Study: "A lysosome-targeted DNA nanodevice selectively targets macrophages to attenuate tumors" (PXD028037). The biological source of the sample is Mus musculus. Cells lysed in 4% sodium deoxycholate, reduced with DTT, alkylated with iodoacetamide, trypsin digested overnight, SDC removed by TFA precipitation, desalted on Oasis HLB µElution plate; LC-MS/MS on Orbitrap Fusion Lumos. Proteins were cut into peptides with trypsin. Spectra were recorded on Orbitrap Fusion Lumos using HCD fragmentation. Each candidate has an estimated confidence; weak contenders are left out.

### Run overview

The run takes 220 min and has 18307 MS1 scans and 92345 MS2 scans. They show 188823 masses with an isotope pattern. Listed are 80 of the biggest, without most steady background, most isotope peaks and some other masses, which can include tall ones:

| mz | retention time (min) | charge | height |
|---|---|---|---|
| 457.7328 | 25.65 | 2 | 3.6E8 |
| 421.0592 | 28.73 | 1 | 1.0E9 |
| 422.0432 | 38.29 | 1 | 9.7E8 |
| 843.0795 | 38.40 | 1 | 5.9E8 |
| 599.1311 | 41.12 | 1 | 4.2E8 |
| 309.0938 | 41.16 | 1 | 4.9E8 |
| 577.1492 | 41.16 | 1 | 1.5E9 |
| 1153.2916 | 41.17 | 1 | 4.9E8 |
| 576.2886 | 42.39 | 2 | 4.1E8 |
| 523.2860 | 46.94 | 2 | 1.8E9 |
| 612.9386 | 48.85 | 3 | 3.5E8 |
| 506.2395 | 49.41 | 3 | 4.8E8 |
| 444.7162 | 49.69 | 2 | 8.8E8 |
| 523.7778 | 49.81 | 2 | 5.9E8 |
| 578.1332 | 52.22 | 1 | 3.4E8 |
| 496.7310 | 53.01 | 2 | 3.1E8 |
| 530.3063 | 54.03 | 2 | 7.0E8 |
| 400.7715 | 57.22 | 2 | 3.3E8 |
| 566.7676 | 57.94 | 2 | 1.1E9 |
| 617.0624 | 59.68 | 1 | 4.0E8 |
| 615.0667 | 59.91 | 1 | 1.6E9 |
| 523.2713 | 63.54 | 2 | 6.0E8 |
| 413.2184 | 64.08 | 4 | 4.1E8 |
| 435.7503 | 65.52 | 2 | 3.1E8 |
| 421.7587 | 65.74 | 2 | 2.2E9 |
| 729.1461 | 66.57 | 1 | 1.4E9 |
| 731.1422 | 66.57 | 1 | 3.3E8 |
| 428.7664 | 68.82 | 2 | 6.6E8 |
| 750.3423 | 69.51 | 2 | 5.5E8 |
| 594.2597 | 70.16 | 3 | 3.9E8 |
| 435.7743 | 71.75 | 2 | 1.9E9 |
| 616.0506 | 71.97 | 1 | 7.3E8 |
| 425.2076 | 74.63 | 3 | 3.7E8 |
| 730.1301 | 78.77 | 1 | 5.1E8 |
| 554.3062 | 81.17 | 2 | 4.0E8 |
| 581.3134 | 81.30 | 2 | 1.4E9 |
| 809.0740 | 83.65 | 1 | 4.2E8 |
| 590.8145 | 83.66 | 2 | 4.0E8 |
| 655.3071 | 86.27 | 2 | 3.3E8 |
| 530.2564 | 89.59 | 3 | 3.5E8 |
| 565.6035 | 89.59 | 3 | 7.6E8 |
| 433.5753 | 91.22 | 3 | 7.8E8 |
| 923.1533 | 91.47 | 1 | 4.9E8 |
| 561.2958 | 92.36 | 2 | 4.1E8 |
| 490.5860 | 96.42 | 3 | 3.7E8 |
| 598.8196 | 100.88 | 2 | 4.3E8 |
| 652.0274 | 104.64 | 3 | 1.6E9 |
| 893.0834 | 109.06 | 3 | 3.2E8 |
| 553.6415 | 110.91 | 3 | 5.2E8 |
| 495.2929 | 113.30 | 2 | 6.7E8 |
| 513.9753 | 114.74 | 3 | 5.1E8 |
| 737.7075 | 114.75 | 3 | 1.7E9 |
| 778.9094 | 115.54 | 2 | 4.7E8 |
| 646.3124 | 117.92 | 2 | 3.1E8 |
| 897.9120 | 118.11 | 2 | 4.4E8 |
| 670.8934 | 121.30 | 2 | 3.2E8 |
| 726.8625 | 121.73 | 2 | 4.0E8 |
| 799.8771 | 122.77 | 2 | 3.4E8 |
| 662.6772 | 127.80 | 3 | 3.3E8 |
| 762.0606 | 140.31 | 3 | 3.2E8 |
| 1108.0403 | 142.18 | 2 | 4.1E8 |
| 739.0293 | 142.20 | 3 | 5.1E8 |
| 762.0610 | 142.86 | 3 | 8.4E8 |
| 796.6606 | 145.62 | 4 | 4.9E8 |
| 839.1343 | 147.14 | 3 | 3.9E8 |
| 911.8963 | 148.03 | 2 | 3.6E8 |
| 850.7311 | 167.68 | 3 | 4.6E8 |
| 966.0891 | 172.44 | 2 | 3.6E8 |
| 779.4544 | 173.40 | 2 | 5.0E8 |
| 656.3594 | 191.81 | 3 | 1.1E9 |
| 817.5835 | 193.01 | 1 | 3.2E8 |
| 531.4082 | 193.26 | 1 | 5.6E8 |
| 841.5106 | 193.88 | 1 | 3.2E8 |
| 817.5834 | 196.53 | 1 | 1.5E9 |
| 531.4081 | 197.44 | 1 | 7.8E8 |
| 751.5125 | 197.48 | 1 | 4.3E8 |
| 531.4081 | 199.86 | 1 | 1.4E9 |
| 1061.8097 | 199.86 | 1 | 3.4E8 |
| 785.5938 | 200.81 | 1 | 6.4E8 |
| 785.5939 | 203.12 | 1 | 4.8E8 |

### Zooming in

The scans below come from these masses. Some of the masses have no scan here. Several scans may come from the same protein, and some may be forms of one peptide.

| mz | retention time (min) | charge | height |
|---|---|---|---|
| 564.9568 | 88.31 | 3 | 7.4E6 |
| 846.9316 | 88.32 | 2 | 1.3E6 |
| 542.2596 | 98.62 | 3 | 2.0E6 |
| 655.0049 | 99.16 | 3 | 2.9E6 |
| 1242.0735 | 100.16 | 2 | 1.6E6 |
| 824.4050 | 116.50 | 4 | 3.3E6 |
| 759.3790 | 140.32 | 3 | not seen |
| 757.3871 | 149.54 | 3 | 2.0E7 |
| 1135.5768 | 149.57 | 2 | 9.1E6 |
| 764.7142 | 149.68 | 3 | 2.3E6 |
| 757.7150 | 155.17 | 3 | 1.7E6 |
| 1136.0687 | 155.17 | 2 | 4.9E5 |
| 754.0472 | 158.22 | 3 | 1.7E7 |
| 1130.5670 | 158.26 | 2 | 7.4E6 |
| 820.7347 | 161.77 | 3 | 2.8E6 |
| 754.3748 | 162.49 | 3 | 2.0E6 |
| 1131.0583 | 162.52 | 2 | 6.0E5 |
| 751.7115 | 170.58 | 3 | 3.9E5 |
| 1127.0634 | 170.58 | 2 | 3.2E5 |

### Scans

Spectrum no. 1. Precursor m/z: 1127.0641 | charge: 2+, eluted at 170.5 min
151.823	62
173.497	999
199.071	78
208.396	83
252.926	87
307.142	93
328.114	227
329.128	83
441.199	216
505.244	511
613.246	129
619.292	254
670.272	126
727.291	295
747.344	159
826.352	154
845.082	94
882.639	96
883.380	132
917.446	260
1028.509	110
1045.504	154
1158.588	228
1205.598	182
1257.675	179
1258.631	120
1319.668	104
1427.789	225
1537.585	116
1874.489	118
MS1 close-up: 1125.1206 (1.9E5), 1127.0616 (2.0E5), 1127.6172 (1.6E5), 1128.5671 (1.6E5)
Possible sequences:
* TN(-nh3)ELGDGGVGLVLQGLQNPTC(cam)K | fair, 75%
* something else | speculative, 25%
Labelled peaks: 199.07 [b2] | 307.14 [y2] | 328.11 [b3] | 441.20 [b4] | 505.24 [y4] | 613.25 [b6] | 619.29 [y5] | 670.27 [b7] | 727.29 [b8] | 747.34 [y6] | 826.35 [b9] | 883.38 [b10] | 917.45 [y8] | 1045.50 [y9] | 1158.59 [y10] | 1257.68 [y11] | 1319.67 [b14-17] | 1427.79 [y13]

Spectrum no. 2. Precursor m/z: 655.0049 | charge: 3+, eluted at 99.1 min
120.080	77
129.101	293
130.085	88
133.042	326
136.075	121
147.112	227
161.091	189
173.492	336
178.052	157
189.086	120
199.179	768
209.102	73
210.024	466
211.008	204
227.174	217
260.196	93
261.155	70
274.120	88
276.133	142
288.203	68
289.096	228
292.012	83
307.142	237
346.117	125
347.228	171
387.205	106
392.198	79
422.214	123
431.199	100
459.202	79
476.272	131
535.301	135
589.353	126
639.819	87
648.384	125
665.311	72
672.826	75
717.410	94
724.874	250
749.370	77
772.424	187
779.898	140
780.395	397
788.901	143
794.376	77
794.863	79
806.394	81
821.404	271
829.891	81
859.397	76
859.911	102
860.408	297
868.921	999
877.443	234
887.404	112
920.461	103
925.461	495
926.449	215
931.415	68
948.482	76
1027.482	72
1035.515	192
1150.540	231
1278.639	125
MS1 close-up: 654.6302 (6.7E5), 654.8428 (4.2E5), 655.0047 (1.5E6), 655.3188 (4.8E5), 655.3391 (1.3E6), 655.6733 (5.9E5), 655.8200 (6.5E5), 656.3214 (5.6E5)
Possible sequences:
* ILC(cam)QGLKDSAC(cam)QLESLK | firm, 99%
Labelled peaks: 129.10 [y1-18] | 130.09 [y1-17] | 133.04 [imm. C(cam)] | 147.11 [y1] | 199.18 [a2] | 227.17 [b2] | 260.20 [y2] | 274.12 [int. LC(cam)] | 289.10 [int. C(cam)Q] | 346.12 [int. C(cam)QG] | 347.23 [y3] | 387.21 [b3] | 459.20 [int. LC(cam)QG] | 476.27 [y4] | 589.35 [y5] | 639.82 [y11^2] | 717.41 [y6] | 724.87 [y13^2] | 779.90 [y14-18^2] | 780.40 [y14-17^2] | 788.90 [y14^2] | 859.91 [y15-18^2] | 860.41 [y7-17] | 868.92 [y15^2] | 877.44 [y7] | 925.46 [y16^2] | 948.48 [y8] | 1035.52 [y9] | 1150.54 [y10] | 1278.64 [y11]

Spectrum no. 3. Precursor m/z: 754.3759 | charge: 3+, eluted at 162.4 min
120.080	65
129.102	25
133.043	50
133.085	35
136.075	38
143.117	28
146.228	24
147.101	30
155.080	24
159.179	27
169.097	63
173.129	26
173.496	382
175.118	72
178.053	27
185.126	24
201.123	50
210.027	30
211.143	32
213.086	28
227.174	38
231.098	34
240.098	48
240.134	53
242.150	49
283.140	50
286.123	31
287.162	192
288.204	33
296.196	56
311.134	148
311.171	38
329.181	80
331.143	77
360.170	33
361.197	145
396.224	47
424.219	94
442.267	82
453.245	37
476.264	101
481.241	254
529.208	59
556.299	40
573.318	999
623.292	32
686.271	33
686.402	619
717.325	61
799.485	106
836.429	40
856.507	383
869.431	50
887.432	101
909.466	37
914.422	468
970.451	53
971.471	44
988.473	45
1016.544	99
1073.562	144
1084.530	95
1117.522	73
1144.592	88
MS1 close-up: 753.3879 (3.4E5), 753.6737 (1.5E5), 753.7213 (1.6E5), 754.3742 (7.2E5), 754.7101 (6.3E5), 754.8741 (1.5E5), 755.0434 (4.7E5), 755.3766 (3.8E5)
Possible sequences:
* LSLQN(deam)C(cam)GLTEAGC(cam)GILPGMLR | firm, 98%
Labelled peaks: 133.04 [imm. C(cam)] | 155.08 [int. PG] | 173.13 [a2] | 175.12 [y1] | 201.12 [b2] | 211.14 [int. LP] | 213.09 [int. TE-18] | 227.17 [int. IL] | 231.10 [int. TE] | 242.15 [int. LQ] | 286.12 [int. PGM] | 287.16 [y5^2] | 288.20 [y2] | 296.20 [b3-18] | 311.17 [int. SLQ-18] | 329.18 [int. SLQ] | 331.14 [int. C(cam)GL] | 442.27 [b4] | 476.26 [y4] | 556.30 [y5-17] | 573.32 [y5] | 686.40 [y6] | 717.33 [b6] | 799.49 [y7] | 856.51 [y8] | 887.43 [b8] | 988.47 [b9] | 1016.54 [y9] | 1073.56 [y10] | 1117.52 [b10] | 1144.59 [y11]

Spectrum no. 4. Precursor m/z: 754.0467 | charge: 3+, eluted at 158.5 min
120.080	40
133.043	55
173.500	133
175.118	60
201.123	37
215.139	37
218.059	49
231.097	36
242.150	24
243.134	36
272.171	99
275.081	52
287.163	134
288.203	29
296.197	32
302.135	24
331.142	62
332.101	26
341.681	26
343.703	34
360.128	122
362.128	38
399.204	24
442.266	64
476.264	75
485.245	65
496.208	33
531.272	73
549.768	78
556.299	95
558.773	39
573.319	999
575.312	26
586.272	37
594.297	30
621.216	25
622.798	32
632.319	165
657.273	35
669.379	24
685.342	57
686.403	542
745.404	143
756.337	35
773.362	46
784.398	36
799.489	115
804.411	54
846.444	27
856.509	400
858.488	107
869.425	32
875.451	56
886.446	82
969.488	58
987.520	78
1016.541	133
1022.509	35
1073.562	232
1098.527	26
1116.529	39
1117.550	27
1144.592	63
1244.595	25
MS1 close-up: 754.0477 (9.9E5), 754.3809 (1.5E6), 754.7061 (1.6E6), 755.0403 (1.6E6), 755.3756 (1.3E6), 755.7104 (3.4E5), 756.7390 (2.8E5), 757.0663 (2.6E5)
Relative to scan 3, this peptide measures about 0.99 Da lighter. Shared peaks include that scan's y5, y5^2, y6, y7, y8, y9, y10 and y11. Shifted by that mass: scan 3's b8 to 886.45, b10 to 1116.53.
Possible sequences:
* LSLQNC(cam)GLTEAGC(cam)GILPGMLR | firm, 99%
Labelled peaks: 133.04 [imm. C(cam)] | 175.12 [y1] | 201.12 [b2] | 215.14 [int. LT] | 218.06 [int. C(cam)G] | 231.10 [int. TE] | 242.15 [int. LQ] | 275.08 [int. NC(cam)] | 287.16 [y5^2] | 288.20 [y2] | 296.20 [b3-18] | 302.14 [int. TEA] | 331.14 [int. C(cam)GL] | 332.10 [int. NC(cam)G] | 343.70 [y6^2] | 399.20 [int. LPGM] | 442.27 [b4] | 476.26 [y4] | 573.32 [y5] | 669.38 [y6-17] | 686.40 [y6] | 756.34 [b7-17] | 773.36 [b7] | 799.49 [y7] | 856.51 [y8] | 869.43 [b8-17] | 886.45 [b8] | 969.49 [b9-18] | 1016.54 [y9] | 1073.56 [y10] | 1098.53 [b10-18] | 1116.53 [b10] | 1144.59 [y11] | 1244.60 [b12]
Probable co-eluting peptide: IEEDVVVTDSGMELLTC(cam)VPR [z=3] - 243.13 [b2] | 272.17 [y2] | 531.27 [y4] | 586.27 [b5] | 632.32 [y5] | 685.34 [b6] | 745.40 [y6] | 858.49 [y7]

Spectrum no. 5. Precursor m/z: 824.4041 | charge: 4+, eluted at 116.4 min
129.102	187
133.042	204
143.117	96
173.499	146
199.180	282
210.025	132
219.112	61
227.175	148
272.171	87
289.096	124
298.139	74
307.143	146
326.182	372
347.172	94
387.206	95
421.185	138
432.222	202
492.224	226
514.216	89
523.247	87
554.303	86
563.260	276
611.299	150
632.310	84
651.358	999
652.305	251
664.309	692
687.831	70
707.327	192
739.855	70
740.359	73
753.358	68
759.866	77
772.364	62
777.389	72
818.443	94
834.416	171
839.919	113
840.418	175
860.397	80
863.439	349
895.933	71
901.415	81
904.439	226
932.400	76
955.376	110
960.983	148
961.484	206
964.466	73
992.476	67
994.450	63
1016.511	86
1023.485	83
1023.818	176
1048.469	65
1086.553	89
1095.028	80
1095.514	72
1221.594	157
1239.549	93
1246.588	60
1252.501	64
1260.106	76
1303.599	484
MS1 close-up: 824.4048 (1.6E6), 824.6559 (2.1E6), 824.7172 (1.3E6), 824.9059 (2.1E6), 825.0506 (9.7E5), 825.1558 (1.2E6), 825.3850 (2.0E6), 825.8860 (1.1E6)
Possible sequences:
* ILC(cam)QGLKDSAC(cam)QLESLKLENC(cam)GITAANC(cam)K | firm, 99%
Labelled peaks: 129.10 [y1-18] | 133.04 [imm. C(cam)] | 199.18 [a2] | 227.18 [b2] | 307.14 [y2] | 387.21 [b3] | 421.19 [y3] | 492.22 [y4] | 563.26 [y5] | 664.31 [y6] | 687.83 [b12^2] | 739.86 [y13^2] | 740.36 [y13^2 M+1] | 777.39 [y7] | 834.42 [y8] | 839.92 [y15^2] | 840.42 [y15^2 M+1] | 895.93 [y16-17^2] | 904.44 [y16^2] | 960.98 [y17^2] | 961.48 [y17^2 M+1] | 964.47 [b17-17^2] | 994.45 [y9] | 1016.51 [y18-17^2] | 1023.49 [y27^3] | 1023.82 [y27^3 M+1] | 1086.55 [b10] | 1246.59 [b11]
Probable co-eluting peptide: WHESPC(cam)GTPEAPGNSIEGFLC(cam)K [z=3] - 753.36 [y6] | 955.38 [b8] | 1221.59 [y11] | 1252.50 [b11]

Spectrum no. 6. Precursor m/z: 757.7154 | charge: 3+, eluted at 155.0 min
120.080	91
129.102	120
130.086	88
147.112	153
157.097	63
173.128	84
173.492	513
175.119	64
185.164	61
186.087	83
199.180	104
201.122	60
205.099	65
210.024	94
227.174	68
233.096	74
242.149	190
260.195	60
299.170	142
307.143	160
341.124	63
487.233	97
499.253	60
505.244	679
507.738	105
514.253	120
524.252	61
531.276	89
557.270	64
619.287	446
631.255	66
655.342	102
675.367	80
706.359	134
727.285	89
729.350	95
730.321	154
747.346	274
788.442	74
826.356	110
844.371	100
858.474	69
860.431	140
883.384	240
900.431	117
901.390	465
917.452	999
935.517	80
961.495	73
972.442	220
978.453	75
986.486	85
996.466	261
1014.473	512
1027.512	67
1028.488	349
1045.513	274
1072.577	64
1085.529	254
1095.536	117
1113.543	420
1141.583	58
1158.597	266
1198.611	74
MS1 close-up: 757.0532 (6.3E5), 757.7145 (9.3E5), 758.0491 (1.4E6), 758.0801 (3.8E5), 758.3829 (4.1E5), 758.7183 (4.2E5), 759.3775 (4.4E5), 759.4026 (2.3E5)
Possible sequences:
* TN(deam)ELGDGGVGLVLQGLQNPTC(cam)K | good, 90%
Labelled peaks: 129.10 [y1-18] | 130.09 [y1-17] | 147.11 [y1] | 157.10 [int. GV] | 186.09 [int. QG] | 242.15 [int. LQ] | 299.17 [int. LQG] | 307.14 [y2] | 487.23 [y4-18] | 505.24 [y4] | 514.25 [y9-18^2] | 619.29 [y5] | 631.26 [b6] | 727.29 [b8-18] | 730.32 [y6-17] | 747.35 [y6] | 826.36 [b9-18] | 844.37 [b9] | 860.43 [y7] | 883.38 [b10-18] | 900.43 [y8-17] | 901.39 [b10] | 917.45 [y8] | 986.49 [a11] | 996.47 [b11-18] | 1014.47 [b11] | 1028.49 [y9-17] | 1045.51 [y9] | 1095.54 [b12-18] | 1113.54 [b12] | 1158.60 [y10]

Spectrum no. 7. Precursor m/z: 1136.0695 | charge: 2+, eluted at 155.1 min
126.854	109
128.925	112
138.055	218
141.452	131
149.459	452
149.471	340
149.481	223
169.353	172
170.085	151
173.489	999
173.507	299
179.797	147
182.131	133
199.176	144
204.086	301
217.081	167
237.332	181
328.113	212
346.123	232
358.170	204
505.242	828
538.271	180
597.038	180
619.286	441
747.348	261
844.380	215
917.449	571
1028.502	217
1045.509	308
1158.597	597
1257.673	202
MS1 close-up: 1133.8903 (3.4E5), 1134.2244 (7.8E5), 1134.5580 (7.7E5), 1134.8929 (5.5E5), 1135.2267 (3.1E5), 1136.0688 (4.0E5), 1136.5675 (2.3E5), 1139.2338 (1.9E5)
Same neutral mass as scan 6, in a different charge state and at about the same time. The peaks in common include that scan's b9, y4, y5, y6, y8, y9 and y10.
Possible sequences:
* TN(deam)ELGDGGVGLVLQGLQNPTC(cam)K | good, 90%
Labelled peaks: 217.08 [b2] | 328.11 [b3-18] | 346.12 [b3] | 505.24 [y4] | 619.29 [y5] | 747.35 [y6] | 844.38 [b9] | 917.45 [y8] | 1045.51 [y9] | 1158.60 [y10] | 1257.67 [y11]

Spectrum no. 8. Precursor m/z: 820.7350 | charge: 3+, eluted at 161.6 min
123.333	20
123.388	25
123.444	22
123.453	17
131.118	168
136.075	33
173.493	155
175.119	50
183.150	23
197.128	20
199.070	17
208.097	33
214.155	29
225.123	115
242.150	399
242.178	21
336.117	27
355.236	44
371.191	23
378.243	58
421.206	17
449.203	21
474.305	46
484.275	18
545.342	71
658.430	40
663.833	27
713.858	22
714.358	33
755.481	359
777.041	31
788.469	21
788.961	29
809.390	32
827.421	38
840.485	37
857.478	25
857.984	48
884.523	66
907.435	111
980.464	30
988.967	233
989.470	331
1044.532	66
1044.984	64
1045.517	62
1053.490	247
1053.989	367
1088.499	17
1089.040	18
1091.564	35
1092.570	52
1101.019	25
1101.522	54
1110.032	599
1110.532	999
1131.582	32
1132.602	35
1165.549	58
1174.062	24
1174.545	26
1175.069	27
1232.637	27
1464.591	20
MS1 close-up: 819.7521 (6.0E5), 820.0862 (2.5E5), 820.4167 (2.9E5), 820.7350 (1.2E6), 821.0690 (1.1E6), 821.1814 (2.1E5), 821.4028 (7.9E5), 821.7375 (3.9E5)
Possible sequences: no confident match

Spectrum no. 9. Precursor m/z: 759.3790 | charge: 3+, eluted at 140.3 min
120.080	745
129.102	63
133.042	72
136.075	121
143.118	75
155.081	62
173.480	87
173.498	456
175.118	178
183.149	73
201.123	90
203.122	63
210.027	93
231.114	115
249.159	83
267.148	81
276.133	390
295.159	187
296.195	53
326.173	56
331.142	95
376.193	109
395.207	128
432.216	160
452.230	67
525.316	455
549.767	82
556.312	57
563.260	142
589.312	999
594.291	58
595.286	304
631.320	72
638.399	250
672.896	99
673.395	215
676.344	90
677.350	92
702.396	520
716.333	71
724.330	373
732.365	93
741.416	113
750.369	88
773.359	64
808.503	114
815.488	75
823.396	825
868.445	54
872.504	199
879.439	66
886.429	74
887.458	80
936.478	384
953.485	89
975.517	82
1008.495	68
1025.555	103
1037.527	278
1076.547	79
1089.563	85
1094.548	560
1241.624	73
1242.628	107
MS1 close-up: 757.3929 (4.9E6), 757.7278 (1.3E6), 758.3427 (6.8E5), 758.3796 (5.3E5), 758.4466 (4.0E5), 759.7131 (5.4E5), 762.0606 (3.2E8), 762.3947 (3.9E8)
Against scan 4, the neutral mass is about 16.00 Da heavier. Shared peaks include scan 4's b2, b7, b8 and y1. Shifted by that mass, divided by the ion's charge: that scan's y5 to 589.31, y5^2 to 295.16, y6 to 702.40, y7 to 815.49, y8 to 872.50.
Possible sequences:
* LSLQNC(cam)GLTEAGC(cam)GILPGM(ox)LR | firm, 98%
Labelled peaks: 133.04 [imm. C(cam)] | 175.12 [y1] | 201.12 [b2] | 295.16 [y5^2] | 296.20 [b3-18] | 331.14 [int. C(cam)GL] | 525.32 [y5-64] | 556.31 [b5] | 589.31 [y5] | 638.40 [y6-64] | 702.40 [y6] | 716.33 [b6] | 773.36 [b7] | 808.50 [y8-64] | 815.49 [y7] | 868.45 [b8-18] | 872.50 [y8] | 886.43 [b8] | 1025.56 [y10-64] | 1089.56 [y10]

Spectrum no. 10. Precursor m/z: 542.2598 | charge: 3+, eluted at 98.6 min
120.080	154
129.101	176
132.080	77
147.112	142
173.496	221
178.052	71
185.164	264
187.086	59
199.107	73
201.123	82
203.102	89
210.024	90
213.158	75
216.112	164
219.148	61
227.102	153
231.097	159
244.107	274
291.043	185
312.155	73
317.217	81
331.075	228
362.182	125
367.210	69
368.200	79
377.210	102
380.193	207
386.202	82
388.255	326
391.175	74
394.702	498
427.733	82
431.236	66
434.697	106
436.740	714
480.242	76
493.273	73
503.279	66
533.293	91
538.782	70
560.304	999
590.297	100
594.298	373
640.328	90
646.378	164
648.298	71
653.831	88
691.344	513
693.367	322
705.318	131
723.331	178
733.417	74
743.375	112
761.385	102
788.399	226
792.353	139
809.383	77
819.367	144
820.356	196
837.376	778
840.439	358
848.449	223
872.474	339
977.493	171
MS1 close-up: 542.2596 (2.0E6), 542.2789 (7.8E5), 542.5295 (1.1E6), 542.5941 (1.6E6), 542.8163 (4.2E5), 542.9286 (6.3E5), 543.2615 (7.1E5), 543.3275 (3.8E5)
Possible sequences:
* ELHLN(deam)DNPMGDAGLK | firm, 98%
Labelled peaks: 129.10 [y1-18] | 147.11 [y1] | 317.22 [y3] | 362.18 [b3-18] | 380.19 [b3] | 388.26 [y4] | 394.70 [y8^2] | 493.27 [b4] | 503.28 [y5] | 560.30 [y6] | 590.30 [b5-18] | 691.34 [y7] | 705.32 [b6-18] | 723.33 [b6] | 788.40 [y8] | 809.38 [a7] | 819.37 [b7-18] | 820.36 [b7-17] | 837.38 [b7]

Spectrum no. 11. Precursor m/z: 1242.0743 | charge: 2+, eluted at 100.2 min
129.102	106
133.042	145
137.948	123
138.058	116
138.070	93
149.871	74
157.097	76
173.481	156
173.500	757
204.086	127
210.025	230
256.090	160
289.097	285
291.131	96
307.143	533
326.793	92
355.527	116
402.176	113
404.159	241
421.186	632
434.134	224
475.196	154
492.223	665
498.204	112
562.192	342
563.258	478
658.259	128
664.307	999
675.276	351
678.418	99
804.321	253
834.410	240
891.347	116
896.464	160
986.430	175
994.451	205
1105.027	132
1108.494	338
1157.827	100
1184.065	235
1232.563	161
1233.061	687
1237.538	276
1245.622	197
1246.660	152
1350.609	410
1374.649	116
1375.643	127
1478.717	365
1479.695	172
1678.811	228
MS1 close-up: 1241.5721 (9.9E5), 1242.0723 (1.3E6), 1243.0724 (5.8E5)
Possible sequences:
* DSAC(cam)QLESLKLENC(cam)GITAANC(cam)K as its M+1 isotope | firm, 99%
Labelled peaks: 129.10 [y1-18] | 133.04 [imm. C(cam)] | 256.09 [b3-18] | 289.10 [int. C(cam)Q] | 307.14 [y2] | 404.16 [y3-17] | 421.19 [y3] | 434.13 [b4] | 475.20 [y4-17] | 492.22 [y4] | 562.19 [b5] | 563.26 [y5] | 658.26 [b6-17] | 664.31 [y6] | 675.28 [b6] | 804.32 [b7] | 834.41 [y8] | 891.35 [b8] | 986.43 [b9-18] | 994.45 [y9] | 1105.03 [y19^2] | 1108.49 [y10] | 1184.07 [y21^2] | 1232.56 [p-18^2] | 1233.06 [p-17^2] | 1237.54 [y11] | 1245.62 [b11] | 1350.61 [y12] | 1374.65 [b12] | 1375.64 [b12 M+1] | 1478.72 [y13] | 1678.81 [y15]

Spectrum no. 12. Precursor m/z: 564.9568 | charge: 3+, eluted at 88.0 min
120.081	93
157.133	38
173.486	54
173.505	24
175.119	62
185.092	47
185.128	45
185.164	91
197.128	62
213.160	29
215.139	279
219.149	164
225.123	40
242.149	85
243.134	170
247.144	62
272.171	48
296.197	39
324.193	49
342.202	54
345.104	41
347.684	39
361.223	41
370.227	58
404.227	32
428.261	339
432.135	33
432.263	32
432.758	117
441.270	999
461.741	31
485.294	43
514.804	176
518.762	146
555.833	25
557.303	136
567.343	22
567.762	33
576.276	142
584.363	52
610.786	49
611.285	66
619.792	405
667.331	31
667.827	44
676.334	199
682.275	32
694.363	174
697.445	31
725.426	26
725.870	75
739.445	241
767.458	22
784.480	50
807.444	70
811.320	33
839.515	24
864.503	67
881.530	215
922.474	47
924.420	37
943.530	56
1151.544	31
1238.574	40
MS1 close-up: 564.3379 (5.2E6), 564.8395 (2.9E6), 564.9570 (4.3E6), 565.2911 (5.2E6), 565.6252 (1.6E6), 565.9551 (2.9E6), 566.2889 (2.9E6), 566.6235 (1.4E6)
Possible sequences:
* ELVLSN(deam)NDLHEPGVR | good, 95%
* ELVLSNN(deam)DLHEPGVR | speculative, 5%
Too few site-determining ions to place the modification firmly.
Labelled peaks under the best match: 175.12 [y1] | 185.16 [int. LV-28] | 213.16 [int. LV] | 215.14 [a2] | 225.12 [b2-18] | 243.13 [b2] | 324.19 [b3-18] | 342.20 [b3] | 345.10 [int. N(deam)ND] | 347.68 [y6^2] | 404.23 [y7^2] | 428.26 [y4] | 432.14 [int. SN(deam)ND] | 461.74 [y8^2] | 518.76 [y9^2] | 557.30 [y5] | 567.76 [y10-17^2] | 576.28 [y10^2] | 610.79 [y11-18^2] | 611.29 [y11-17^2] | 619.79 [y11^2] | 667.33 [y12-18^2] | 667.83 [y12-17^2] | 676.33 [y12^2] | 694.36 [y6] | 725.87 [y13^2] | 807.44 [y7] | 922.47 [y8] | 1151.54 [y10] | 1238.57 [y11]

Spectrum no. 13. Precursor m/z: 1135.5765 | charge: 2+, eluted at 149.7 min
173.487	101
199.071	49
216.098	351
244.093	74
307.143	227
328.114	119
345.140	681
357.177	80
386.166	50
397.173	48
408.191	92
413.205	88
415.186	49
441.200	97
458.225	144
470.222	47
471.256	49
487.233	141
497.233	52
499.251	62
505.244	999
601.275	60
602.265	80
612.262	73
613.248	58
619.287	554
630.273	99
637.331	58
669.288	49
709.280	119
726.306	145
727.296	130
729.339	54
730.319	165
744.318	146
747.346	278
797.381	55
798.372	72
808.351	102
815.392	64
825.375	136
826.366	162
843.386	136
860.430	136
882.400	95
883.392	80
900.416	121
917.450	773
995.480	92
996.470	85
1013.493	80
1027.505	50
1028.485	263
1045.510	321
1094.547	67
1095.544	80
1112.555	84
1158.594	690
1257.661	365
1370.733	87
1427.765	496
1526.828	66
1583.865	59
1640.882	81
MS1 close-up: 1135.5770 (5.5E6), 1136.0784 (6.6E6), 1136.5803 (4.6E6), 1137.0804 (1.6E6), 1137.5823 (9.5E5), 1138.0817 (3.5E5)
Against scan 6, the neutral mass is about 0.99 Da lighter. Shared peaks include scan 6's y2, y4, y5, y6, y7, y8, y9 and y10. Shifted by that mass: scan 6's b6 to 630.27, b9 to 843.39, b11 to 1013.49, b12 to 1112.56.
Possible sequences:
* TNELGDGGVGLVLQGLQNPTC(cam)K | firm, 99%
Labelled peaks: 199.07 [b2-17] | 216.10 [b2] | 244.09 [int. NE] | 307.14 [y2] | 328.11 [b3-17] | 345.14 [b3] | 357.18 [int. NEL] | 408.19 [y3] | 415.19 [int. ELGD] | 441.20 [b4-17] | 458.23 [b4] | 487.23 [y4-18] | 497.23 [b5-18] | 505.24 [y4] | 601.28 [y5-18] | 602.27 [y5-17] | 612.26 [b6-18] | 613.25 [b6-17] | 619.29 [y5] | 630.27 [b6] | 669.29 [b7-18] | 726.31 [b8-18] | 727.30 [b8-17] | 729.34 [y6-18] | 730.32 [y6-17] | 744.32 [b8] | 747.35 [y6] | 815.39 [a9] | 825.38 [b9-18] | 826.37 [b9-17] | 843.39 [b9] | 860.43 [y7] | 882.40 [b10-18] | 917.45 [y8] | 995.48 [b11-18] | 996.47 [b11-17] | 1013.49 [b11] | 1027.51 [y9-18] | 1028.49 [y9-17] | 1045.51 [y9] | 1094.55 [b12-18] | 1095.54 [b12-18 M+1] | 1112.56 [b12] | 1158.59 [y10] | 1257.66 [y11] | 1427.77 [y13] | 1526.83 [y14] | 1583.87 [y15] | 1640.88 [y16]

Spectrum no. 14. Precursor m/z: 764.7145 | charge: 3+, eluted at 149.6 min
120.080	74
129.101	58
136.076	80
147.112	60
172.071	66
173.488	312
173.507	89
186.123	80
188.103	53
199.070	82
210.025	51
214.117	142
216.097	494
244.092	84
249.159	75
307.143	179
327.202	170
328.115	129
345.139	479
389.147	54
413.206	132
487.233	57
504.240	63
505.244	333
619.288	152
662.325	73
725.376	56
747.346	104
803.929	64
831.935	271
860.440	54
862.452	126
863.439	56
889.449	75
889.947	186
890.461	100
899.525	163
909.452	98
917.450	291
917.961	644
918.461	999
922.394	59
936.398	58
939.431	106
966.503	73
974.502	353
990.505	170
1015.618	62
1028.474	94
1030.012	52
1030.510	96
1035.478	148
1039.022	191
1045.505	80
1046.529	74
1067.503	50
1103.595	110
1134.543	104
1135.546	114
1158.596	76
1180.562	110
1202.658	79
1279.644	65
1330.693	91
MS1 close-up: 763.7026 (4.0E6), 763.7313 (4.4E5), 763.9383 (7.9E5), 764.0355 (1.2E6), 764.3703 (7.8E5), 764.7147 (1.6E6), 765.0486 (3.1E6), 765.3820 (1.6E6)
Possible sequences: no reliable match

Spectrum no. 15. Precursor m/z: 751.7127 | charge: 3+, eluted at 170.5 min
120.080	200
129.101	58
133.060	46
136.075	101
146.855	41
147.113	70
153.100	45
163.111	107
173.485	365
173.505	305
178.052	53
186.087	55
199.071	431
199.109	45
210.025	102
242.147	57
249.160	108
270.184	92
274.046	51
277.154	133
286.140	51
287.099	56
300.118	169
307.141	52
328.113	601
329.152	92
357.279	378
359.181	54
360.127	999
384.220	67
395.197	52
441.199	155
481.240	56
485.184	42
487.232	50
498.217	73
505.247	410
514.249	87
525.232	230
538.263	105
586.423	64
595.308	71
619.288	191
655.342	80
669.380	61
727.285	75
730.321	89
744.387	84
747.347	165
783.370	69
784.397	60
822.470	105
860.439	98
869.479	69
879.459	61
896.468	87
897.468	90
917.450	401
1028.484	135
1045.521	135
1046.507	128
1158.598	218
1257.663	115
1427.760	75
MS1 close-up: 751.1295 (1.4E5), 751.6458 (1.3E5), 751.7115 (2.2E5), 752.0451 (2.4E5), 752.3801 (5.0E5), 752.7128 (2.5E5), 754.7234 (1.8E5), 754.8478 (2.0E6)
Compared with scan 13, the neutral mass is about 17.02 Da lighter. Recurring here: scan 13's y5, y6, y7, y8, y9, y10, y11 and y13. Moved by the same mass: that scan's b2 to 199.07, b3 to 328.11, b4 to 441.20, b8 to 727.29.
Possible sequences:
* TN(-nh3)ELGDGGVGLVLQGLQNPTC(cam)K | fair, 75%
* something else | speculative, 25%
Labelled peaks: 129.10 [y1-18] | 147.11 [y1] | 186.09 [int. QG] | 199.07 [b2] | 199.11 [int. PT] | 270.18 [int. VGL] | 286.14 [int. LGD] | 287.10 [int. GDGG] | 300.12 [a3] | 307.14 [y2] | 328.11 [b3] | 441.20 [b4] | 487.23 [y4-18] | 498.22 [b5] | 505.25 [y4] | 514.25 [y9-18^2] | 619.29 [y5] | 727.29 [b8] | 730.32 [y6-17] | 747.35 [y6] | 860.44 [y7] | 917.45 [y8] | 1028.48 [y9-17] | 1045.52 [y9] | 1158.60 [y10] | 1257.66 [y11] | 1427.76 [y13]

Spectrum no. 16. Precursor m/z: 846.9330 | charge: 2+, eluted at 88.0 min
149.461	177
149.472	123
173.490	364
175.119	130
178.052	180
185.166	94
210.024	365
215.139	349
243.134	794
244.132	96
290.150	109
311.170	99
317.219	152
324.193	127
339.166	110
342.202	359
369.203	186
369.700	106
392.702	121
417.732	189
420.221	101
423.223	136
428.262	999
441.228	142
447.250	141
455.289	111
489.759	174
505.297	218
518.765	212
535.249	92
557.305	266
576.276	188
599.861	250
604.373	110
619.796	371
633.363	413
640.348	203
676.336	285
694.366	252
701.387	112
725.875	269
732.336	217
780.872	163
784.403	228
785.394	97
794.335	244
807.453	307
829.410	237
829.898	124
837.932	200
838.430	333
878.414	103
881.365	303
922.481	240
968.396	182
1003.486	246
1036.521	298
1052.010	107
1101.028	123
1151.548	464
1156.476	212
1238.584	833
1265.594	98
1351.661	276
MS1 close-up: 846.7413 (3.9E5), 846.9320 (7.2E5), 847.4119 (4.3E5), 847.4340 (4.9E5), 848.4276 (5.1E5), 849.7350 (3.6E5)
Same neutral mass as scan 12, at another charge and at about the same time. Shared peaks include that scan's y8, y9^2, y10, y10^2, y11, y11^2, y12^2 and y13^2.
Possible sequences:
* ELVLSN(deam)NDLHEPGVR | firm, 99%
Labelled peaks: 175.12 [y1] | 215.14 [a2] | 243.13 [b2] | 324.19 [b3-18] | 342.20 [b3] | 428.26 [y4] | 455.29 [b4] | 518.77 [y9^2] | 557.31 [y5] | 576.28 [y10^2] | 619.80 [y11^2] | 676.34 [y12^2] | 694.37 [y6] | 725.88 [y13^2] | 807.45 [y7] | 837.93 [p-18^2] | 838.43 [p-17^2] | 922.48 [y8] | 1036.52 [y9] | 1151.55 [y10] | 1238.58 [y11] | 1265.59 [b11] | 1351.66 [y12]

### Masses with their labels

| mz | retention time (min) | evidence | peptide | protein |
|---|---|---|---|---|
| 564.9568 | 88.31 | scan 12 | ELVLSN(deam)NDLHEPGVR (site uncertain) | Rnh1 |
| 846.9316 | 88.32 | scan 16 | ELVLSN(deam)NDLHEPGVR | Rnh1 |
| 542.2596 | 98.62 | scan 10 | ELHLN(deam)DNPMGDAGLK | Rnh1 |
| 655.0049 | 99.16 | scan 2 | ILC(cam)QGLKDSAC(cam)QLESLK | Rnh1 |
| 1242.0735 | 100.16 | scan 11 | DSAC(cam)QLESLKLENC(cam)GITAANC(cam)K as its M+1 isotope | Rnh1 |
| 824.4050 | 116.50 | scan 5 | ILC(cam)QGLKDSAC(cam)QLESLKLENC(cam)GITAANC(cam)K | Rnh1 |
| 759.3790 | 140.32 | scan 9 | LSLQNC(cam)GLTEAGC(cam)GILPGM(ox)LR | Rnh1 |
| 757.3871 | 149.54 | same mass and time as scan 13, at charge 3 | TNELGDGGVGLVLQGLQNPTC(cam)K | Rnh1 |
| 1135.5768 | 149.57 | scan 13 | TNELGDGGVGLVLQGLQNPTC(cam)K | Rnh1 |
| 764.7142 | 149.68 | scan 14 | unknown | - |
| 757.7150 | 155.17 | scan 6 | TN(deam)ELGDGGVGLVLQGLQNPTC(cam)K | Rnh1 |
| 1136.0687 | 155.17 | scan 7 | TN(deam)ELGDGGVGLVLQGLQNPTC(cam)K | Rnh1 |
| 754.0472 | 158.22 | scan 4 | LSLQNC(cam)GLTEAGC(cam)GILPGMLR | Rnh1 |
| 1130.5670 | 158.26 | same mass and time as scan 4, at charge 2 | LSLQNC(cam)GLTEAGC(cam)GILPGMLR | Rnh1 |
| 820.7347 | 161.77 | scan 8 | unknown | - |
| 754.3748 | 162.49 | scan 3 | LSLQN(deam)C(cam)GLTEAGC(cam)GILPGMLR | Rnh1 |
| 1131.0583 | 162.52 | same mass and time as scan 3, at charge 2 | LSLQN(deam)C(cam)GLTEAGC(cam)GILPGMLR | Rnh1 |
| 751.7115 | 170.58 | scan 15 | TN(-nh3)ELGDGGVGLVLQGLQNPTC(cam)K (uncertain) | Rnh1, if the peptide is right |
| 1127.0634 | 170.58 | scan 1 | TN(-nh3)ELGDGGVGLVLQGLQNPTC(cam)K (uncertain) | Rnh1, if the peptide is right |

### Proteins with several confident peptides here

- Scans 2, 3, 4, 5, 6, 7, 9, 10, 11, 12, 13 and 16: 7 peptides of Ribonuclease inhibitor (Rnh1, Q91VI7). These scans cover residues 60-81, 85-105, 112-126 and 169-212 of its 456 residues. Scans 1 and 15 may belong here too.